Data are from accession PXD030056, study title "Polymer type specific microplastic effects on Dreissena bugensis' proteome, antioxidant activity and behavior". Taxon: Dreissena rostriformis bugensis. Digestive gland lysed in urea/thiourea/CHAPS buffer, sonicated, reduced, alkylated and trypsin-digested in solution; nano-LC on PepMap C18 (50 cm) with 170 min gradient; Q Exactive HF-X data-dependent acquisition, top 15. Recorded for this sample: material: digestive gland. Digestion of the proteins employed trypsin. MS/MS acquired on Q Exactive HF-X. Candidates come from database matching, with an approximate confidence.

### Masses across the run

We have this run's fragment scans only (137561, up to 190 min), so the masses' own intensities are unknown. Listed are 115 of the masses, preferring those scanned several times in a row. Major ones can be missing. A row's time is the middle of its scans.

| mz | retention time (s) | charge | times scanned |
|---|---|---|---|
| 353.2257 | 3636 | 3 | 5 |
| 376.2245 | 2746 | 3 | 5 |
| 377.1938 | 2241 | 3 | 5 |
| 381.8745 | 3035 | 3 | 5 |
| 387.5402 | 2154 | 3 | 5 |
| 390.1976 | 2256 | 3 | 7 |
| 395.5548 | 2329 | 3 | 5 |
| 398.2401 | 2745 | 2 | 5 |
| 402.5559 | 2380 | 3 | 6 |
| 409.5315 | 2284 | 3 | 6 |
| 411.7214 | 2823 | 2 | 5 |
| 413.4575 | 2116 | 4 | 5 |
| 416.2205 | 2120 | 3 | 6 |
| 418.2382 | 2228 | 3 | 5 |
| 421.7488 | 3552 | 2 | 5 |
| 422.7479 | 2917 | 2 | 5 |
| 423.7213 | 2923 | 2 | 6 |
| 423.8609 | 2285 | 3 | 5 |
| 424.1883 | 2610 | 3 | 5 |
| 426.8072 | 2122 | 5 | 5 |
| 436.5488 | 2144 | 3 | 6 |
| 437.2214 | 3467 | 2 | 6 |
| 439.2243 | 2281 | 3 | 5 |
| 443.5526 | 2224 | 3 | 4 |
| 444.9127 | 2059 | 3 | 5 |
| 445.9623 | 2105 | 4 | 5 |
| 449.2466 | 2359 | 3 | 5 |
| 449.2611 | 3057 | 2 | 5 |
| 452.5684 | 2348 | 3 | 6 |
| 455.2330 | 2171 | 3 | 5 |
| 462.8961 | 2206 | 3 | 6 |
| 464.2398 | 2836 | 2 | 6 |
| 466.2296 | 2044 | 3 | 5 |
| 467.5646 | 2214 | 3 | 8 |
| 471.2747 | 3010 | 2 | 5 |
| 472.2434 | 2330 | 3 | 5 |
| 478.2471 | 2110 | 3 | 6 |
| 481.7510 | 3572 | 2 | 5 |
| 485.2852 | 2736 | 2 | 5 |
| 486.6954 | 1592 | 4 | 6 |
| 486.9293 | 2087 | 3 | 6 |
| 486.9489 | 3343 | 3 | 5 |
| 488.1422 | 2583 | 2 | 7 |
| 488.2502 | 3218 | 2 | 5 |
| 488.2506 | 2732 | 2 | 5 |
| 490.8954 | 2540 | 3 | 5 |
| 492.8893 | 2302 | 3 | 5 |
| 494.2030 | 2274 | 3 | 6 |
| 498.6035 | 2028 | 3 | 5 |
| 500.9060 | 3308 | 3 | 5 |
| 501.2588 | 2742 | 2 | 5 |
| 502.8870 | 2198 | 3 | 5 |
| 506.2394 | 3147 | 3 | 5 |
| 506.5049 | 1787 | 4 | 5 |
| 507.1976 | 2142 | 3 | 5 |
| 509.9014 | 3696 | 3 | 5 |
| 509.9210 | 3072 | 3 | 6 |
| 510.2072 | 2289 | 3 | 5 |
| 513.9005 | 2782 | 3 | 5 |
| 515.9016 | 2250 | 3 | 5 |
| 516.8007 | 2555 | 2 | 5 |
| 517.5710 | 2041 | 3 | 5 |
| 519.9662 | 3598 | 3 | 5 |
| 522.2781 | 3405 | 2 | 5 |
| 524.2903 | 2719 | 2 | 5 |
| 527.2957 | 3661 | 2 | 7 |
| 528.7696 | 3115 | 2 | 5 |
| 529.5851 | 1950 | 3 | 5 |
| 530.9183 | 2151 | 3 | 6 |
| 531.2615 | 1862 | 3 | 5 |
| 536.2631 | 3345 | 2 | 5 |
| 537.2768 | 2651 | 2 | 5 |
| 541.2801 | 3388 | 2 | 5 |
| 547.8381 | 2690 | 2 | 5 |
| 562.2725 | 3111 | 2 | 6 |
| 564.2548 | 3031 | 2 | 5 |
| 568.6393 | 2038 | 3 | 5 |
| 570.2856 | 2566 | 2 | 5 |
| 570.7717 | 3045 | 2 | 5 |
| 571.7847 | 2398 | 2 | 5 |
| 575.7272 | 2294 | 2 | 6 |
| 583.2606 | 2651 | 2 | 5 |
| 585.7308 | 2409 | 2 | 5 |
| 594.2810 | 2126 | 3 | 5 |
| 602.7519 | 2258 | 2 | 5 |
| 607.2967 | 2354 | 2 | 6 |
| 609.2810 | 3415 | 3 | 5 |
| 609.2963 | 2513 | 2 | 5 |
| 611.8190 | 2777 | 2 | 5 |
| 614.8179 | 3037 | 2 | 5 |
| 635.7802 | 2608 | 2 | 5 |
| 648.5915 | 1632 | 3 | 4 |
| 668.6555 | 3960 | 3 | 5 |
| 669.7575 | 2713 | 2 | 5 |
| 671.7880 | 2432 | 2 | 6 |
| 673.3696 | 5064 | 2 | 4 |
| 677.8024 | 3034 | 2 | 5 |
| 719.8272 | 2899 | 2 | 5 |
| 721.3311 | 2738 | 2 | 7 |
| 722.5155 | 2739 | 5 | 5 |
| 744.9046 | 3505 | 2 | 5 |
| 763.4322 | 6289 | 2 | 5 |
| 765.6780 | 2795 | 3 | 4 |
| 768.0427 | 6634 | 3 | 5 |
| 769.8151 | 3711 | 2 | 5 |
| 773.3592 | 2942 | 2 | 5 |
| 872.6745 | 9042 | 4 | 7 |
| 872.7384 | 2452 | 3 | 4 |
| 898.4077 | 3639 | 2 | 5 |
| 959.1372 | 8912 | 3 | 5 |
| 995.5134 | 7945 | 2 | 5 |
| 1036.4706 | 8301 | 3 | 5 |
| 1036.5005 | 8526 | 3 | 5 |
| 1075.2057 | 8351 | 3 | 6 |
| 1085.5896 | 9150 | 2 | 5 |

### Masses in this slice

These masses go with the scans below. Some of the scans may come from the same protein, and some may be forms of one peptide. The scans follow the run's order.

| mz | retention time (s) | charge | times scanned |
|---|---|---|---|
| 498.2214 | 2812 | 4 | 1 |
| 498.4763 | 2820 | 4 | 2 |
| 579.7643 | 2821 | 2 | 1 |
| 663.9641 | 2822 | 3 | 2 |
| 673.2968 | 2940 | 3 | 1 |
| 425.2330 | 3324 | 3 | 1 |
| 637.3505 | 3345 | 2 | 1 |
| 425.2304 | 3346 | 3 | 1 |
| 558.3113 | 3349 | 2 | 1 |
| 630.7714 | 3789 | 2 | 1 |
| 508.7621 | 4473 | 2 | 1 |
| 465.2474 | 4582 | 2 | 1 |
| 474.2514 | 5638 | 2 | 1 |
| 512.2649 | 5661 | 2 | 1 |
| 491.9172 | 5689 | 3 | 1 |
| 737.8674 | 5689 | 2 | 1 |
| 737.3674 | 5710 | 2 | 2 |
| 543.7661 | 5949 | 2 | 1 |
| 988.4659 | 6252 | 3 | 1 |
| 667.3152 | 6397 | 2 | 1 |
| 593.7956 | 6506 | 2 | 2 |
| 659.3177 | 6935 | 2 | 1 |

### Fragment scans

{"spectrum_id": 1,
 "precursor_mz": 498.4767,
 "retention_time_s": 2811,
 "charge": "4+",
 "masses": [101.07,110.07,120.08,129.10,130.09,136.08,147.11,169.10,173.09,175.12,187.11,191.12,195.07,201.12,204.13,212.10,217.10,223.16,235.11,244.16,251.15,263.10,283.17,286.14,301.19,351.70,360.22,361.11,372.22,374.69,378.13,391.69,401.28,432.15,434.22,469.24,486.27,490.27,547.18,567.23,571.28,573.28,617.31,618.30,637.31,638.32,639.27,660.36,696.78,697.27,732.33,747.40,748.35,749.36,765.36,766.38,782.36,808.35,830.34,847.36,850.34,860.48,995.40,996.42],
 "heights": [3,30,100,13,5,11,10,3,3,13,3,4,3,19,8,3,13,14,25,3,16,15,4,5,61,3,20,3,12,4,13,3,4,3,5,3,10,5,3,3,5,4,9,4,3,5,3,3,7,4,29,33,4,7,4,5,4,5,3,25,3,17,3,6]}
Annotated peaks: 110.07 is imm. H, 120.08 is imm. F, 136.08 is imm. Y, 175.12 is y1, 195.07 is b2-17, 212.10 is b2, 286.14 is y4(2+), 434.22 is y3, 571.28 is y4, 850.34 is b14-17(2+)
Suggested sequence: NPNNC(cam)FYHTTAVHC(cam)VR via the M+1 peak 45%; alternatively something else 55%
From: Sushi domain-containing protein 2 (DPMN_050358, A0A9D4CHD1, Dreissena polymorpha), if the peptide is right

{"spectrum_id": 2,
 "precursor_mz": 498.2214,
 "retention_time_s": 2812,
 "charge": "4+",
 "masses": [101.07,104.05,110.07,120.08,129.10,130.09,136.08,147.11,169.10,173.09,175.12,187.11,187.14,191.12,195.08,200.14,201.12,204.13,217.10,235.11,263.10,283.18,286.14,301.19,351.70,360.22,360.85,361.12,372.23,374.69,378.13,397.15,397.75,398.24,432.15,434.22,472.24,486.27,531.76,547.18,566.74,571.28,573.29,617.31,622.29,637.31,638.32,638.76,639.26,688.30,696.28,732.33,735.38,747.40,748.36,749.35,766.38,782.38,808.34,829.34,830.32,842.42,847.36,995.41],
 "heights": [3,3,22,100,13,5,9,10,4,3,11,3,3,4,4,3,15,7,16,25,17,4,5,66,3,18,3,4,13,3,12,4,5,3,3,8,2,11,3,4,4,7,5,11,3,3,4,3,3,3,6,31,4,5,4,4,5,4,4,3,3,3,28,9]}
Annotated peaks: 110.07 is imm. H, 120.08 is imm. F, 136.08 is imm. Y, 175.12 is y1, 195.08 is b2-17, 286.14 is y4(2+), 360.85 is y9(3+), 434.22 is y3, 472.24 is y8(2+), 531.76 is y9-18(2+), 571.28 is y4, 842.42 is y7
Suggested sequence: NPNNC(cam)FYHTTAVHC(cam)VR 90%
From: Sushi domain-containing protein 2 (DPMN_050358, A0A9D4CHD1, Dreissena polymorpha)

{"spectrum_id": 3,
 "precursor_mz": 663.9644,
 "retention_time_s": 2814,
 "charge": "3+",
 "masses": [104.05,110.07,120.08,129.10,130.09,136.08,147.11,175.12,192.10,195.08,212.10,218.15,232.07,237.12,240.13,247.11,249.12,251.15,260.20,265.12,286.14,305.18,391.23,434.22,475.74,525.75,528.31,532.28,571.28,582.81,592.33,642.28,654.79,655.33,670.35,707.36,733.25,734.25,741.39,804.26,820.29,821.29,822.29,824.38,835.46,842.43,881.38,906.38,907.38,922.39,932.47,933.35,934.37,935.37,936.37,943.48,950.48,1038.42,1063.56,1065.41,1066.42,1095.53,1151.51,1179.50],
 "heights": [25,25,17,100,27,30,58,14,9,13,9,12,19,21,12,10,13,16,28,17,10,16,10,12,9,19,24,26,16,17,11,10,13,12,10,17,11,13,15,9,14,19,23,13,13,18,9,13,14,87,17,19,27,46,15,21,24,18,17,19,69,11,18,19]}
Same neutral mass as scan 2, at another charge and at about the same time. Shared peaks include that scan's y1, y3, y4, y4(2+) and y7.
Annotated peaks: 110.07 is imm. H, 120.08 is imm. F, 136.08 is imm. Y, 175.12 is y1, 195.08 is b2-17, 212.10 is b2, 286.14 is y4(2+), 434.22 is y3, 571.28 is y4, 670.35 is y5, 741.39 is y6, 842.43 is y7, 881.38 is y14-17(2+), 943.48 is y8
Suggested sequence: NPNNC(cam)FYHTTAVHC(cam)VR 99%
From: Sushi domain-containing protein 2 (DPMN_050358, A0A9D4CHD1, Dreissena polymorpha)
Further peaks fit a co-eluting peptide: YTLDKDSSISAK (2+), giving 147.11 is y1, 218.15 is y2, 265.12 is b2, 305.18 is y3, 592.33 is y6, 707.36 is y7, 835.46 is y8, 950.48 is y9, 1063.56 is y10

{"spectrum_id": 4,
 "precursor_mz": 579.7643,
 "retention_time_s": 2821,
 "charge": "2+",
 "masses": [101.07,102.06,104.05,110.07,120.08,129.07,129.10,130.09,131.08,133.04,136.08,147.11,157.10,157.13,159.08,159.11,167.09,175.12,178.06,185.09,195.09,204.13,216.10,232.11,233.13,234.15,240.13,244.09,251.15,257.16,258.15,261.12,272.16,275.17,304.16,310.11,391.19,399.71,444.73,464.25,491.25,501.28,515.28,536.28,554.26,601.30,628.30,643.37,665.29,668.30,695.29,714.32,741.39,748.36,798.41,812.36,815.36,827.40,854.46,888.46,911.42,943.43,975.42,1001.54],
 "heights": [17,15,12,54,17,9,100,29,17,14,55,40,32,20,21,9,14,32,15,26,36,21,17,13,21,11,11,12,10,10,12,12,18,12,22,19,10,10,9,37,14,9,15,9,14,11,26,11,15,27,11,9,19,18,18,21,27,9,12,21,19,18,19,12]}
Annotated peaks: 110.07 is imm. H, 129.10 is y1-18, 130.09 is y1-17, 136.08 is imm. Y, 147.11 is y1, 167.09 is a2, 195.09 is b2, 204.13 is y2, 240.13 is int AAP, 310.11 is b3, 464.25 is y4, 695.29 is b7
Suggested sequence: GHDWGAAPYGK 90%
From: Sushi domain-containing protein 2 (DPMN_050358, A0A9D4CHD1, Dreissena polymorpha)

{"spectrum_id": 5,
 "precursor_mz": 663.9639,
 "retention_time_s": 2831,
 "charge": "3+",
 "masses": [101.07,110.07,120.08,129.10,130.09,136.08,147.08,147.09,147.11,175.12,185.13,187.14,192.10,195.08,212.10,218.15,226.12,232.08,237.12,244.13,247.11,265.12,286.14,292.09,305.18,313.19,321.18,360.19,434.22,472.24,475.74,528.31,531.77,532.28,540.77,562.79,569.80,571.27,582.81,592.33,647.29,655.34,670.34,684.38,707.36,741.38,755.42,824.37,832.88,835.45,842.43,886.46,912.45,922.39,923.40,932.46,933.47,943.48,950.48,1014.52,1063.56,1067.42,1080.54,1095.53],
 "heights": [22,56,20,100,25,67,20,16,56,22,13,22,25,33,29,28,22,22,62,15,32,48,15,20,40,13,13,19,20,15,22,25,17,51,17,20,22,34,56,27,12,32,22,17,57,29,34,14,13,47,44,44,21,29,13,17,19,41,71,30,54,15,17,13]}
The same precursor as scan 3 and at about the same time. Shared peaks include scan 3's y1, y3, y4, y4(2+), y5, y6, y7 and y8.
Annotated peaks: 110.07 is imm. H, 120.08 is imm. F, 136.08 is imm. Y, 175.12 is y1, 195.08 is b2-17, 212.10 is b2, 286.14 is y4(2+), 434.22 is y3, 472.24 is y8(2+), 531.77 is y9-18(2+), 540.77 is y9(2+), 571.27 is y4, 670.34 is y5, 741.38 is y6, 832.88 is y13(2+), 842.43 is y7, 943.48 is y8, 1080.54 is y9
Suggested sequence: NPNNC(cam)FYHTTAVHC(cam)VR 99%
From: Sushi domain-containing protein 2 (DPMN_050358, A0A9D4CHD1, Dreissena polymorpha)
Further peaks fit a co-eluting peptide: YTLDKDSSISAK (2+), giving 147.11 is y1, 218.15 is y2, 265.12 is b2, 305.18 is y3, 592.33 is y6, 707.36 is y7, 835.45 is y8, 950.48 is y9, 1063.56 is y10

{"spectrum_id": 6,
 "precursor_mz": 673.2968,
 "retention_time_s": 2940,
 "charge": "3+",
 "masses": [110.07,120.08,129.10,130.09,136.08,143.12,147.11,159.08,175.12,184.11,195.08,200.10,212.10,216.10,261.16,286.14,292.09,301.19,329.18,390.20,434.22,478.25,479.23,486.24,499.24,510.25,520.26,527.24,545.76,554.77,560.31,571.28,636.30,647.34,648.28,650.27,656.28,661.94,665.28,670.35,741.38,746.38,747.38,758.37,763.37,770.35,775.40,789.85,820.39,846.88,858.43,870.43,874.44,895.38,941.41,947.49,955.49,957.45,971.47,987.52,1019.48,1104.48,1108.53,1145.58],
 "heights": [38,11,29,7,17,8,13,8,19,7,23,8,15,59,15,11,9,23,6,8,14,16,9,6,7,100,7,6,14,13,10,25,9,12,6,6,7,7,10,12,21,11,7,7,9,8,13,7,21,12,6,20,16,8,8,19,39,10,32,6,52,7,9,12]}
Against scan 3, the neutral mass is about 28.00 Da heavier. The peaks in common include scan 3's b2, y1, y3, y4, y4(2+), y5 and y6. Moved by the same mass: that scan's y7 to 870.43, y8 to 971.47.
Annotated peaks: 110.07 is imm. H, 120.08 is imm. F, 136.08 is imm. Y, 175.12 is y1, 184.11 is a2, 195.08 is b2-17, 212.10 is b2, 286.14 is y4(2+), 434.22 is y3, 486.24 is y8(2+), 545.76 is y9-18(2+), 554.77 is y9(2+), 571.28 is y4, 636.30 is y10(2+), 670.35 is y5, 741.38 is y6, 789.85 is y12(2+), 846.88 is y13(2+), 870.43 is y7, 895.38 is y14-17(2+), 971.47 is y8, 1108.53 is y9
Suggested sequence: NPNNC(cam)FYHTT(fo)AVHC(cam)VR 85%; alternatively something else 15%
From: Sushi domain-containing protein 2 (DPMN_050358, A0A9D4CHD1, Dreissena polymorpha)

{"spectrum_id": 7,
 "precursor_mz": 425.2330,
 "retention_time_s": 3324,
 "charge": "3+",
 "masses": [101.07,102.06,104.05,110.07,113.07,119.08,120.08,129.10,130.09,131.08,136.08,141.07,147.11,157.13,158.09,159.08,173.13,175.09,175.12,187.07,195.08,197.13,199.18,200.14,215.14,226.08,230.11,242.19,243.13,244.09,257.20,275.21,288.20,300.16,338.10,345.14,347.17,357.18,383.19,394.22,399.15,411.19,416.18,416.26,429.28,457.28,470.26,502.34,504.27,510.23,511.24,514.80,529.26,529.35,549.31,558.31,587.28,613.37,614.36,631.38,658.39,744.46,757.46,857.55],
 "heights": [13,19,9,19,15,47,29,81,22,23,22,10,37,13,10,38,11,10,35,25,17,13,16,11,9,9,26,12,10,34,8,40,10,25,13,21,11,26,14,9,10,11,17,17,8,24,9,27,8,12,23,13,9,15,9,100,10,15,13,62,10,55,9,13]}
Annotated peaks: 101.07 is imm. Q, 102.06 is imm. E, 131.08 is a2, 141.07 is b2-18, 158.09 is y1-17, 159.08 is b2, 175.12 is y1, 288.20 is y2, 416.26 is y3, 457.28 is y7(2+), 470.26 is int VEIQ, 514.80 is y8(2+), 529.35 is y4, 549.31 is y9-18(2+), 558.31 is y9(2+), 658.39 is y5, 757.46 is y6
Suggested sequence: GTSDRVEIQLR 99%
From: Sushi domain-containing protein 2 (DPMN_050358, A0A9D4CHD1, Dreissena polymorpha)

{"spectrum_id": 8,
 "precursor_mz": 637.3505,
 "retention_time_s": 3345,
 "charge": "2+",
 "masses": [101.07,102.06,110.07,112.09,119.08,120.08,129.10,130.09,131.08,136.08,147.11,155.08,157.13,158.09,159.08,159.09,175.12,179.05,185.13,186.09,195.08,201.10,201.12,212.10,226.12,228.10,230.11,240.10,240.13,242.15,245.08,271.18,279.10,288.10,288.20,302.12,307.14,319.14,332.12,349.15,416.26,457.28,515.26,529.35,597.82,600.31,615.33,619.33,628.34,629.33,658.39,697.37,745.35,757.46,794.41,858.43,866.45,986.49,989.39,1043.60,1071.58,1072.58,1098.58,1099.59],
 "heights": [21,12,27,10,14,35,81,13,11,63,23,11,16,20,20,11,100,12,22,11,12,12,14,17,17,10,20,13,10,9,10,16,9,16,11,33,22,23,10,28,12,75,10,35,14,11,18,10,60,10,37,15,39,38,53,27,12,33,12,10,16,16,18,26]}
Same neutral mass as scan 7, in a different charge state and at about the same time. Shared peaks include that scan's b2, y1, y2, y3, y4, y5, y6 and y7(2+).
Annotated peaks: 101.07 is imm. Q, 102.06 is imm. E, 112.09 is imm. R-17, 131.08 is a2, 158.09 is y1-17, 159.08 is b2, 175.12 is y1, 228.10 is b3-18, 242.15 is int IQ, 271.18 is y2-17, 288.20 is y2, 416.26 is y3, 457.28 is y7(2+), 529.35 is y4, 628.34 is parent-18(2+), 658.39 is y5, 745.35 is b7, 757.46 is y6, 858.43 is b8, 986.49 is b9, 1098.58 is y9-17
Suggested sequence: GTSDRVEIQLR 90%
From: Sushi domain-containing protein 2 (DPMN_050358, A0A9D4CHD1, Dreissena polymorpha)

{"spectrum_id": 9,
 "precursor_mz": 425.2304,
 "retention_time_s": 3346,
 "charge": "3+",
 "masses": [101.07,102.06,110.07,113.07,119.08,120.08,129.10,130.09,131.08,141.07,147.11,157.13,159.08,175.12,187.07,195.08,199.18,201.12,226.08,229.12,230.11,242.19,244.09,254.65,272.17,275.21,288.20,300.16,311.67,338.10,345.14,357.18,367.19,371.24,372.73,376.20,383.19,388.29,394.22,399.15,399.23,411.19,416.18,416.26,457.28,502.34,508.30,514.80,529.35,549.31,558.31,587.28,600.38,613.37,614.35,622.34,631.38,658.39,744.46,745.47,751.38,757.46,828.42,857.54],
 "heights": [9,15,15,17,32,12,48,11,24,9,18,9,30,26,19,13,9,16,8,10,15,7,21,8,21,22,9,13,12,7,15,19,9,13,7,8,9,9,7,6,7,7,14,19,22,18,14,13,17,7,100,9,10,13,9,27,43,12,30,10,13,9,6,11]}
Same precursor as scan 7 and at about the same time. Shared peaks include that scan's y2, y3, y4, y5, y6, y7(2+), y8(2+) and y9(2+).
Annotated peaks: 101.07 is imm. Q, 102.06 is imm. E, 131.08 is a2, 141.07 is b2-18, 159.08 is b2, 175.12 is y1, 288.20 is y2, 399.23 is y3-17, 416.26 is y3, 457.28 is y7(2+), 514.80 is y8(2+), 529.35 is y4, 549.31 is y9-18(2+), 558.31 is y9(2+), 658.39 is y5, 757.46 is y6
Suggested sequence: GTSDRVEIQLR 90%
From: Sushi domain-containing protein 2 (DPMN_050358, A0A9D4CHD1, Dreissena polymorpha)

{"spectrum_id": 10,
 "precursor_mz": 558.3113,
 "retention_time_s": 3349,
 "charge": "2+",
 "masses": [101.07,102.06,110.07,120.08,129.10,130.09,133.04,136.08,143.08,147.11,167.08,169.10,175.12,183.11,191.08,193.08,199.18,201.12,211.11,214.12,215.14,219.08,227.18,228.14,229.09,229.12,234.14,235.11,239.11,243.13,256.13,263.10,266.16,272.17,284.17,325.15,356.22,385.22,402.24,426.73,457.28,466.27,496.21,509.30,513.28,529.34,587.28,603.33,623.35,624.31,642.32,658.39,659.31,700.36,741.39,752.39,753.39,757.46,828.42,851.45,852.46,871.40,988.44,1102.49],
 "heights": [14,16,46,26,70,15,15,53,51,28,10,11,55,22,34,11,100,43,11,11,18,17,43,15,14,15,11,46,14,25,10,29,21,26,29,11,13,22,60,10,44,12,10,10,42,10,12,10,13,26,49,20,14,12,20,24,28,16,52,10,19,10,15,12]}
Compared with scan 9, this peptide measures about 158.06 Da lighter. Shared peaks include scan 9's y1, y5, y6 and y7(2+).
Annotated peaks: 101.07 is imm. Q, 102.06 is imm. E, 175.12 is y1, 457.28 is y7(2+), 587.28 is b5, 658.39 is y5, 700.36 is b6, 757.46 is y6, 828.42 is b7
Suggested sequence: SDRVEIQLR 90%
From: Sushi domain-containing protein 2 (DPMN_050358, A0A9D4CHD1, Dreissena polymorpha)

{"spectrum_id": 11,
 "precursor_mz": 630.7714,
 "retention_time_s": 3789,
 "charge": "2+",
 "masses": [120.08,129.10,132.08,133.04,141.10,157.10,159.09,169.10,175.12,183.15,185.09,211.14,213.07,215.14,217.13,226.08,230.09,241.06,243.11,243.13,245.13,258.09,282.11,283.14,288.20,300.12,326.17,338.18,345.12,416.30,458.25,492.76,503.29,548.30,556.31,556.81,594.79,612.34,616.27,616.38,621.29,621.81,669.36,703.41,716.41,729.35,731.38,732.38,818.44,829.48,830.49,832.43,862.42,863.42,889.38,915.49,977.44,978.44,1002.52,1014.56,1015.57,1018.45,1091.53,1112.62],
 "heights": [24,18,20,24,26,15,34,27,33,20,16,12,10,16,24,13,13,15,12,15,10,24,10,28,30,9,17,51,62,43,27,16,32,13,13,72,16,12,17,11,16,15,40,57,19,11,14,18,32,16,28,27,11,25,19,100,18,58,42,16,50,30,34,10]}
Annotated peaks: 133.04 is imm. C(cam), 175.12 is y1, 226.08 is b2-17, 243.11 is b2, 338.18 is y2, 616.27 is y4, 729.35 is y5, 889.38 is y6
Suggested sequence: NQEC(cam)IYDYR 90%
From: Sushi domain-containing protein 2 (DPMN_050358, A0A9D4CHD1, Dreissena polymorpha)

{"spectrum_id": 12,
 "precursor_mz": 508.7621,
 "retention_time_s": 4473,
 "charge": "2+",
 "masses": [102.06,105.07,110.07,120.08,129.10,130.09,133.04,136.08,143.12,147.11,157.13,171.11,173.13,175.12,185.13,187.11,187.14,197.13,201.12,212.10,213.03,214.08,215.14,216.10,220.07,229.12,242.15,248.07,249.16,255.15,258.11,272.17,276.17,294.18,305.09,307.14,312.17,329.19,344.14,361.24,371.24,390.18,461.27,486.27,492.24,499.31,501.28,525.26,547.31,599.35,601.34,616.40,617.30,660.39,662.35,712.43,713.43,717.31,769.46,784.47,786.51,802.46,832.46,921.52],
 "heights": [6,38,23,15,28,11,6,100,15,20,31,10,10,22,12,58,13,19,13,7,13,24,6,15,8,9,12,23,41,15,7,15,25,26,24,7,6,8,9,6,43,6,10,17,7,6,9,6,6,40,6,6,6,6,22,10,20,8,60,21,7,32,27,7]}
Annotated peaks: 133.04 is imm. C(cam), 175.12 is y1, 220.07 is a2, 248.07 is b2, 255.15 is y2-17, 272.17 is y2, 305.09 is b3, 371.24 is y3, 486.27 is y4, 599.35 is y5, 712.43 is y6, 769.46 is y7
Suggested sequence: SC(cam)GILDVPR 99%
From: Sushi domain-containing protein 2 (DPMN_050358, A0A9D4CHD1, Dreissena polymorpha)
Further peaks fit a co-eluting peptide: LYEPVHAIVATPGR (3+), giving 329.19 is y3, 501.28 is y5, 713.43 is y7, 784.47 is y8, 921.52 is y9

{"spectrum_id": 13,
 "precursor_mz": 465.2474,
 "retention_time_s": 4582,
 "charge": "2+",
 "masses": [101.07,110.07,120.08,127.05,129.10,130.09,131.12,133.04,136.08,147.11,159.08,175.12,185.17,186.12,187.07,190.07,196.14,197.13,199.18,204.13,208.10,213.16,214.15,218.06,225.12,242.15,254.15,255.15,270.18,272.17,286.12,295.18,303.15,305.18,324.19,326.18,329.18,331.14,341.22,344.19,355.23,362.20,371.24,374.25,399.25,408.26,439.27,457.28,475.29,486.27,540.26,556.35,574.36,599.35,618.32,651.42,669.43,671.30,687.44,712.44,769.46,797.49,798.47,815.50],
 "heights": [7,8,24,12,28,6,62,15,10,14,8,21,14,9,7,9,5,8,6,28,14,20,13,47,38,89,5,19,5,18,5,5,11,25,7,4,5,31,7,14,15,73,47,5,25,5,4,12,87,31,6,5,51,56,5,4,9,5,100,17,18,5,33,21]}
Compared with scan 12, this peptide measures about 87.03 Da lighter. Recurring here: scan 12's y1, y2, y3, y4, y5, y6 and y7. Moved by the same mass: scan 12's b3 to 218.06 (b2 here).
Annotated peaks: 133.04 is a1, 175.12 is y1, 190.07 is a2, 218.06 is b2, 255.15 is y2-17, 272.17 is y2, 303.15 is a3, 331.14 is b3, 371.24 is y3, 486.27 is y4, 599.35 is y5, 712.44 is y6, 769.46 is y7
Suggested sequence: C(cam)GILDVPR 65%; alternatively C(cam)GLLDVPR 30%
Leucine and isoleucine cannot be told apart here.
From: Sushi domain-containing protein 2 (DPMN_050358, A0A9D4CHD1, Dreissena polymorpha)

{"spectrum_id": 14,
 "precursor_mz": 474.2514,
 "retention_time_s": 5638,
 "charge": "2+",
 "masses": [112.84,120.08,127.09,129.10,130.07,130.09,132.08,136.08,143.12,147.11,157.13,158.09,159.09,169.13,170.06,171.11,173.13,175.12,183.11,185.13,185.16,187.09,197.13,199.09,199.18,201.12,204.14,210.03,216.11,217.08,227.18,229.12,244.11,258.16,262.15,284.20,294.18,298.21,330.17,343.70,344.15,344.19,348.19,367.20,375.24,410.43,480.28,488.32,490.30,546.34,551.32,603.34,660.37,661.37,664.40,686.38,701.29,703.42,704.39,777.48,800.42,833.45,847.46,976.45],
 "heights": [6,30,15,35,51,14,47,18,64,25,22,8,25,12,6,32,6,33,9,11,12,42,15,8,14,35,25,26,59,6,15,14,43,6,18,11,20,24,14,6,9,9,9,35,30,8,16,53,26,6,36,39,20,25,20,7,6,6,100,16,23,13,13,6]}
Annotated peaks: 158.09 is y1-17, 159.09 is imm. W, 175.12 is y1, 216.11 is a2, 244.11 is b2, 262.15 is y2, 330.17 is int TDI, 343.70 is y6-18(2+), 375.24 is y3, 488.32 is y4, 603.34 is y5, 686.38 is y6-18, 704.39 is y6
Suggested sequence: GWTDIISR 99%
From: Sushi domain-containing protein 2 (DPMN_050358, A0A9D4CHD1, Dreissena polymorpha)

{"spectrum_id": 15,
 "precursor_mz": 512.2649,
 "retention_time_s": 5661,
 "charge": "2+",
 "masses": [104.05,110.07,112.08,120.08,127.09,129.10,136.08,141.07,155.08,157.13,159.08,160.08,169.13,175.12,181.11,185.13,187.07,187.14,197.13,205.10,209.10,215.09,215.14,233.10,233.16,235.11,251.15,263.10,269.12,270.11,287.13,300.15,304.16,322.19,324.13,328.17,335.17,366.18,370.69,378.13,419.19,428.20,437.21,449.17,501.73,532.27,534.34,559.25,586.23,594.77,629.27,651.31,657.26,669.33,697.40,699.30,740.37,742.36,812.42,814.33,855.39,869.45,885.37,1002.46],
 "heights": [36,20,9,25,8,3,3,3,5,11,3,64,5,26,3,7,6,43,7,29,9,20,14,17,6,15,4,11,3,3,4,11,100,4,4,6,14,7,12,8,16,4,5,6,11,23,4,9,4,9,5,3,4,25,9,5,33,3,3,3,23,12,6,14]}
Annotated peaks: 120.08 is imm. F, 127.09 is a2, 136.08 is imm. Y, 155.08 is b2, 175.12 is y1, 322.19 is y2, 534.34 is y4, 697.40 is y5, 812.42 is y6, 869.45 is y7
Suggested sequence: GPGDYVLFR 90%
From: Sushi domain-containing protein 2 (DPMN_050358, A0A9D4CHD1, Dreissena polymorpha)

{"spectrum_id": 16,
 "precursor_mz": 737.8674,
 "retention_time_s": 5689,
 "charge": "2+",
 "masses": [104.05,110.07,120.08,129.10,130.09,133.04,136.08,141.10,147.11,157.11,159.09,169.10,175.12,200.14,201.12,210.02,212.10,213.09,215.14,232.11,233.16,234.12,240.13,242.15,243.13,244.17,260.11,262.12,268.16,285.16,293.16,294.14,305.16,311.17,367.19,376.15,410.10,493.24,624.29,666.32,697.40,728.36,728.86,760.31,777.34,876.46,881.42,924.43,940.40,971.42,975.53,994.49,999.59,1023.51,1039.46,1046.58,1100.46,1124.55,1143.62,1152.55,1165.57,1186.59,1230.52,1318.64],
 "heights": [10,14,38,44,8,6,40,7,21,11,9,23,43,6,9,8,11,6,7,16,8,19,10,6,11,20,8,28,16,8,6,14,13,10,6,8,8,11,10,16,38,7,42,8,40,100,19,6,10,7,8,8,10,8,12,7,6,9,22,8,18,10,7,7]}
Annotated peaks: 104.05 is imm. M, 120.08 is imm. F, 136.08 is imm. Y, 157.11 is y1-18, 175.12 is y1, 212.10 is int GPG, 305.16 is y2-17, 697.40 is y5, 728.36 is parent-18(2+), 728.86 is parent-17(2+), 760.31 is b7-17, 777.34 is b7, 940.40 is b8, 1023.51 is y9, 1039.46 is b9, 1124.55 is a10, 1152.55 is b10, 1186.59 is y10
Suggested sequence: RMYGPGDYVLFR via the M+1 peak 99%
From: Sushi domain-containing protein 2 (DPMN_050358, A0A9D4CHD1, Dreissena polymorpha)

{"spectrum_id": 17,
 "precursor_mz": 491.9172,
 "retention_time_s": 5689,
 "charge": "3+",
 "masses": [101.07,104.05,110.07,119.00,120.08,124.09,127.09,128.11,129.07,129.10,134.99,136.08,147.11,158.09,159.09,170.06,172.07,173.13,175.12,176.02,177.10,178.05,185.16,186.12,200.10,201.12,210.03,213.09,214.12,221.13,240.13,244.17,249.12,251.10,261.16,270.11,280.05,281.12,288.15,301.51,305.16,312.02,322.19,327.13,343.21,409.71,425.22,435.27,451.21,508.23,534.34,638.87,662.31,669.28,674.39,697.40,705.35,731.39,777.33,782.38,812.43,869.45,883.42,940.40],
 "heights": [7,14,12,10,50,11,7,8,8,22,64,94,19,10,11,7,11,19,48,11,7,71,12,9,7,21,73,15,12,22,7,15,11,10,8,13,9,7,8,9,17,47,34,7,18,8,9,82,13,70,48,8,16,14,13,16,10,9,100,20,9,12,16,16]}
Relative to scan 15, this peptide measures about 450.21 Da heavier. Recurring here: scan 15's y1, y2, y4, y5, y6 and y7.
Annotated peaks: 104.05 is imm. M, 120.08 is imm. F, 136.08 is imm. Y, 158.09 is y1-17, 175.12 is y1, 261.16 is int LF, 270.11 is int PGD, 288.15 is b2, 305.16 is y2-17, 322.19 is y2, 327.13 is int GPGD, 435.27 is y3, 451.21 is b3, 508.23 is b4, 534.34 is y4, 662.31 is b6, 697.40 is y5, 777.33 is b7, 812.43 is y6, 869.45 is y7, 940.40 is b8
Suggested sequence: RMYGPGDYVLFR 99%
From: Sushi domain-containing protein 2 (DPMN_050358, A0A9D4CHD1, Dreissena polymorpha)

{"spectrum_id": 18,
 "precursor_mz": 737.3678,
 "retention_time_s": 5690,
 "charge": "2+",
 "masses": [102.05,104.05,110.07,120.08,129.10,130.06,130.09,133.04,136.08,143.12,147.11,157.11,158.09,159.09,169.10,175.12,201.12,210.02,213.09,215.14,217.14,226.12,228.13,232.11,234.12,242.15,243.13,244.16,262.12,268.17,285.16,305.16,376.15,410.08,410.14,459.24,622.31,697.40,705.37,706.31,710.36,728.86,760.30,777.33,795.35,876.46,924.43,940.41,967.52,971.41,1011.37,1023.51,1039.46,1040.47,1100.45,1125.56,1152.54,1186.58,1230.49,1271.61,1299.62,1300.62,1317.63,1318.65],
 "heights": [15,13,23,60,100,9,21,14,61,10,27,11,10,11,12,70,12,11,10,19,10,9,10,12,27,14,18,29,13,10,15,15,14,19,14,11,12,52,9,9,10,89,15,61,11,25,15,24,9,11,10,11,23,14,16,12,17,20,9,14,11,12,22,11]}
The same neutral mass as scan 17, at another charge and at about the same time. Shared peaks include that scan's b7, b8, y1 and y5.
Annotated peaks: 104.05 is imm. M, 120.08 is imm. F, 136.08 is imm. Y, 157.11 is y1-18, 158.09 is y1-17, 175.12 is y1, 305.16 is y2-17, 697.40 is y5, 728.86 is parent-17(2+), 760.30 is b7-17, 777.33 is b7, 940.41 is b8, 1023.51 is y9, 1039.46 is b9, 1152.54 is b10, 1186.58 is y10, 1299.62 is b11, 1300.62 is y11-17, 1317.63 is y11
Suggested sequence: RMYGPGDYVLFR 99%
From: Sushi domain-containing protein 2 (DPMN_050358, A0A9D4CHD1, Dreissena polymorpha)

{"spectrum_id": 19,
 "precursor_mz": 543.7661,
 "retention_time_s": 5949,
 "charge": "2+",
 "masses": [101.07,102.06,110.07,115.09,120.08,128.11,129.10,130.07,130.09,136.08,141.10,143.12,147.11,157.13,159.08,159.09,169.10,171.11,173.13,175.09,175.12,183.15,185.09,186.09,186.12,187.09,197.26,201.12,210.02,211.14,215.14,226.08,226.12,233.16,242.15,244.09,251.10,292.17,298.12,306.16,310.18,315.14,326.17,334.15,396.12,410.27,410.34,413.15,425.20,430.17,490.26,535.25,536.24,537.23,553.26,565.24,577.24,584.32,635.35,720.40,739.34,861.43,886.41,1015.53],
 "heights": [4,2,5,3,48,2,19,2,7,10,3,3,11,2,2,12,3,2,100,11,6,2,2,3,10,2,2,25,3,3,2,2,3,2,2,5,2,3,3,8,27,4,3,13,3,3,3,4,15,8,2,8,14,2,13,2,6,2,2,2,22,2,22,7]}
Annotated peaks: 101.07 is imm. Q, 120.08 is imm. F, 129.10 is y1-18, 130.09 is y1-17, 136.08 is imm. Y, 147.11 is y1, 159.09 is imm. W, 173.13 is a2, 201.12 is b2, 244.09 is int QD, 292.17 is y2-18, 306.16 is int FW-28, 310.18 is y2, 315.14 is int WQ, 334.15 is int FW, 425.20 is y3, 430.17 is int WQD, 535.25 is parent-17(2+), 536.24 is y4-17, 553.26 is y4, 577.24 is int FWQD, 739.34 is y5, 886.41 is y6
Suggested sequence: SLFWQDYK 99%
From: Sushi domain-containing protein 2 (DPMN_050358, A0A9D4CHD1, Dreissena polymorpha)

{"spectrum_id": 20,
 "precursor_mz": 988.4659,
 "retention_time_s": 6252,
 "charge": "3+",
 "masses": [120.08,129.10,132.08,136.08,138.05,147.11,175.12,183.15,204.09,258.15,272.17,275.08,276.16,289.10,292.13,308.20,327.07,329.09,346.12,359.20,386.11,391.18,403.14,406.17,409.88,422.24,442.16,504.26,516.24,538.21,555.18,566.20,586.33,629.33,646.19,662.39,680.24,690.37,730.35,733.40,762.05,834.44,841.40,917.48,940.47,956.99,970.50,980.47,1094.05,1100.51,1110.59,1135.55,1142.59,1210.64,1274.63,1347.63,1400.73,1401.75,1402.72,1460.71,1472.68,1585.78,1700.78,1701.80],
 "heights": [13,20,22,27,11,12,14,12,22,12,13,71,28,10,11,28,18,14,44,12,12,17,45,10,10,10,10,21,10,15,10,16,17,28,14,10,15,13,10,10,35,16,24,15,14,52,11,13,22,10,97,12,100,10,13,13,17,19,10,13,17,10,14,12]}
Annotated peaks: 120.08 is imm. F, 136.08 is imm. Y, 175.12 is y1, 258.15 is int ASV, 272.17 is y2, 275.08 is b2, 289.10 is int C(cam)AG, 292.13 is int AGY, 308.20 is int PPI, 329.09 is b3-17, 346.12 is b3, 359.20 is y3, 386.11 is b4-17, 403.14 is b4, 406.17 is int AGYN, 422.24 is int NPPI, 538.21 is a5, 566.20 is b5, 680.24 is b6, 730.35 is y14(2+), 940.47 is y18(2+), 980.47 is y19-17(2+), 1094.05 is y21(2+), 1142.59 is y22(2+), 1274.63 is y12
Suggested sequence: NC(cam)AGYNPPIPASVYGQGHVMTFSGVSPR 90%
From: Sushi domain-containing protein 2 (DPMN_050358, A0A9D4CHD1, Dreissena polymorpha)

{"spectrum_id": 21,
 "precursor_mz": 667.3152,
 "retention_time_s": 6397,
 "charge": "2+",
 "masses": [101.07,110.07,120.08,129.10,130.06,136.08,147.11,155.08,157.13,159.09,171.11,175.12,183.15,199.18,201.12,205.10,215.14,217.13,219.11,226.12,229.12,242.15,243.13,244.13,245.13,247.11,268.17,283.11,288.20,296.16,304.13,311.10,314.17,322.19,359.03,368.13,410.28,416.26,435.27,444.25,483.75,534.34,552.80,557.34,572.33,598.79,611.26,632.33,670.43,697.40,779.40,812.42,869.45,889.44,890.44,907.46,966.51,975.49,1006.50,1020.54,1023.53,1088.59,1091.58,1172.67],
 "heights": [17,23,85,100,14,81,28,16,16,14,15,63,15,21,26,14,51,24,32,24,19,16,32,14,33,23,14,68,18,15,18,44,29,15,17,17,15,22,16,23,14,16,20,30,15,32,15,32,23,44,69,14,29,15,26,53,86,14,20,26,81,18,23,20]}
Against scan 17, the neutral mass is about 140.11 Da lighter. Recurring here: scan 17's y1, y2, y3, y4, y5, y6 and y7. Moved by the same mass: scan 17's b4 to 368.13 (b3 here).
Annotated peaks: 120.08 is imm. F, 136.08 is imm. Y, 175.12 is y1, 247.11 is b2-64, 283.11 is a2, 304.13 is b3-64, 311.10 is b2, 322.19 is y2, 368.13 is b3, 435.27 is y3, 483.75 is y8(2+), 534.34 is y4, 697.40 is y5, 812.42 is y6, 869.45 is y7, 966.51 is y8, 1006.50 is y9-17, 1023.53 is y9
Suggested sequence: M(ox)YGPGDYVLFR 99%
From: Sushi domain-containing protein 2 (DPMN_050358, A0A9D4CHD1, Dreissena polymorpha)
Further peaks fit a co-eluting peptide: ELALQFSEIGAR (2+), giving 243.13 is b2, 314.17 is b3, 416.26 is y4, 779.40 is y7, 907.46 is y8, 1020.54 is y9, 1091.58 is y10

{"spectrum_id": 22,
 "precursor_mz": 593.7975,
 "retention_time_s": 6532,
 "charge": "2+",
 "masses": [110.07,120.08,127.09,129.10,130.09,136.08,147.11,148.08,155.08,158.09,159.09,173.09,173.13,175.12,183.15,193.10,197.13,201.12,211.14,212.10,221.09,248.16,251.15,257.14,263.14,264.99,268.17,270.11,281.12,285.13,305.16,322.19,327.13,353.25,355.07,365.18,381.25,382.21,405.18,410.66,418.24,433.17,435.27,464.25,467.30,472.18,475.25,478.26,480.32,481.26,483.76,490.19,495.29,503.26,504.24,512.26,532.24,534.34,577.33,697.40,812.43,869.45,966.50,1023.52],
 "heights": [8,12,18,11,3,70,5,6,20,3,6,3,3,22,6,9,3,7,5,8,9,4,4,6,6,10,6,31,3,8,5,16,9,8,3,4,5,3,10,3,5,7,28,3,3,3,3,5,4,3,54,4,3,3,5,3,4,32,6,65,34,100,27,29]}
Against scan 15, this peptide measures about 163.07 Da heavier. Shared peaks include scan 15's y1, y2, y4, y5, y6 and y7.
Annotated peaks: 120.08 is imm. F, 127.09 is int GP-28, 136.08 is imm. Y, 155.08 is int GP, 158.09 is y1-17, 175.12 is y1, 193.10 is a2, 212.10 is int GPG, 221.09 is b2, 263.14 is int YV, 270.11 is int PGD, 305.16 is y2-17, 322.19 is y2, 327.13 is int GPGD, 418.24 is y3-17, 433.17 is int PGDY, 435.27 is y3, 472.18 is b5-18, 483.76 is y8(2+), 490.19 is b5, 503.26 is y9-18(2+), 512.26 is y9(2+), 532.24 is int PGDYV, 534.34 is y4, 697.40 is y5, 812.43 is y6, 869.45 is y7, 966.50 is y8, 1023.52 is y9
Suggested sequence: YGPGDYVLFR 99%
From: Sushi domain-containing protein 2 (DPMN_050358, A0A9D4CHD1, Dreissena polymorpha)

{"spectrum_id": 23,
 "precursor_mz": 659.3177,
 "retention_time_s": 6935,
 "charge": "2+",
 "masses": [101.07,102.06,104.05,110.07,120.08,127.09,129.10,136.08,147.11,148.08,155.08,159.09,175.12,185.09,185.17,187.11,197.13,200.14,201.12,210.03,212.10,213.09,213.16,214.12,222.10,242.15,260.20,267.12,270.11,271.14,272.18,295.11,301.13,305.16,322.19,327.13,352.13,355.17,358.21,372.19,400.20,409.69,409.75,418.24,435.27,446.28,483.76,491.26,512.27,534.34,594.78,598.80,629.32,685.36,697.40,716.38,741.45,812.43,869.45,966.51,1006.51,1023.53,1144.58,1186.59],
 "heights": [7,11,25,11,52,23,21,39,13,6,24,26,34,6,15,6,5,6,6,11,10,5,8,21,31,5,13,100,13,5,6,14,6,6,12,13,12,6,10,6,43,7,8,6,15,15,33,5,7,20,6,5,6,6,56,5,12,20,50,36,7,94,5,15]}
Relative to scan 21, this peptide measures about 16.00 Da lighter. Recurring here: scan 21's y3, y4, y5, y6, y7, y8, y8(2+) and y9. Shifted by that mass: that scan's b2 to 295.11, b3 to 352.13.
Annotated peaks: 104.05 is imm. M, 120.08 is imm. F, 127.09 is int GP-28, 136.08 is imm. Y, 155.08 is int GP, 175.12 is y1, 185.17 is int VL-28, 212.10 is int GPG, 213.16 is int VL, 267.12 is a2, 270.11 is int PGD, 295.11 is b2, 305.16 is y2-17, 322.19 is y2, 327.13 is int GPGD, 352.13 is b3, 418.24 is y3-17, 435.27 is y3, 483.76 is y8(2+), 512.27 is y9(2+), 534.34 is y4, 697.40 is y5, 812.43 is y6, 869.45 is y7, 966.51 is y8, 1006.51 is y9-17, 1023.53 is y9, 1186.59 is y10
Suggested sequence: MYGPGDYVLFR 99%
From: Sushi domain-containing protein 2 (DPMN_050358, A0A9D4CHD1, Dreissena polymorpha)

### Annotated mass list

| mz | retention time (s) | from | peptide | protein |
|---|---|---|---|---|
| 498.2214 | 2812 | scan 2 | NPNNC(cam)FYHTTAVHC(cam)VR | Sushi domain-containing protein 2 (A0A9D4CHD1) |
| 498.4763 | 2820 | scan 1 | NPNNC(cam)FYHTTAVHC(cam)VR via the M+1 peak (only a guess) | Sushi domain-containing protein 2 (A0A9D4CHD1), if the peptide is right |
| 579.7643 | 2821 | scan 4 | GHDWGAAPYGK | Sushi domain-containing protein 2 (A0A9D4CHD1) |
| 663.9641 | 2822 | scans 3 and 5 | NPNNC(cam)FYHTTAVHC(cam)VR | Sushi domain-containing protein 2 (A0A9D4CHD1) |
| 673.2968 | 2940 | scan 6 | NPNNC(cam)FYHTT(fo)AVHC(cam)VR | Sushi domain-containing protein 2 (A0A9D4CHD1) |
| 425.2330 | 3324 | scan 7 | GTSDRVEIQLR | Sushi domain-containing protein 2 (A0A9D4CHD1) |
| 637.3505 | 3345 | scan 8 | GTSDRVEIQLR | Sushi domain-containing protein 2 (A0A9D4CHD1) |
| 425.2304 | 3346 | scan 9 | GTSDRVEIQLR | Sushi domain-containing protein 2 (A0A9D4CHD1) |
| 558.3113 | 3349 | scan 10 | SDRVEIQLR | Sushi domain-containing protein 2 (A0A9D4CHD1) |
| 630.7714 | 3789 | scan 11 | NQEC(cam)IYDYR | Sushi domain-containing protein 2 (A0A9D4CHD1) |
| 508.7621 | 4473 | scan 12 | SC(cam)GILDVPR | Sushi domain-containing protein 2 (A0A9D4CHD1) |
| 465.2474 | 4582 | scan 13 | C(cam)GILDVPR (I or L uncertain) | Sushi domain-containing protein 2 (A0A9D4CHD1) |
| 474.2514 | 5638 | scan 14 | GWTDIISR | Sushi domain-containing protein 2 (A0A9D4CHD1) |
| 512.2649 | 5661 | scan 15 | GPGDYVLFR | Sushi domain-containing protein 2 (A0A9D4CHD1) |
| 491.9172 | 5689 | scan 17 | RMYGPGDYVLFR | Sushi domain-containing protein 2 (A0A9D4CHD1) |
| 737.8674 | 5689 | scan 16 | RMYGPGDYVLFR via the M+1 peak | Sushi domain-containing protein 2 (A0A9D4CHD1) |
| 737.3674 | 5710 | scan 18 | RMYGPGDYVLFR | Sushi domain-containing protein 2 (A0A9D4CHD1) |
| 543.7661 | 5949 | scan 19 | SLFWQDYK | Sushi domain-containing protein 2 (A0A9D4CHD1) |
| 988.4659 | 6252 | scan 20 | NC(cam)AGYNPPIPASVYGQGHVMTFSGVSPR | Sushi domain-containing protein 2 (A0A9D4CHD1) |
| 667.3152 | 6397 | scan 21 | M(ox)YGPGDYVLFR | Sushi domain-containing protein 2 (A0A9D4CHD1) |
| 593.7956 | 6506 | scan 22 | YGPGDYVLFR | Sushi domain-containing protein 2 (A0A9D4CHD1) |
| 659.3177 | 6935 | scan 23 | MYGPGDYVLFR | Sushi domain-containing protein 2 (A0A9D4CHD1) |

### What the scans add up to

- Scans 2, 3, 4, 5, 6, 7, 8, 9, 10, 11, 12, 13, 14, 15, 16, 17, 18, 19, 20, 21, 22 and 23: 14 peptides of Sushi domain-containing protein 2 (DPMN_050358, A0A9D4CHD1, Dreissena polymorpha). These scans cover residues 224-231, 545-560, 595-605, 645-684, 724-734, 760-767, 893-901 and 931-939 of its 1104 residues. Scan 1 may belong here too.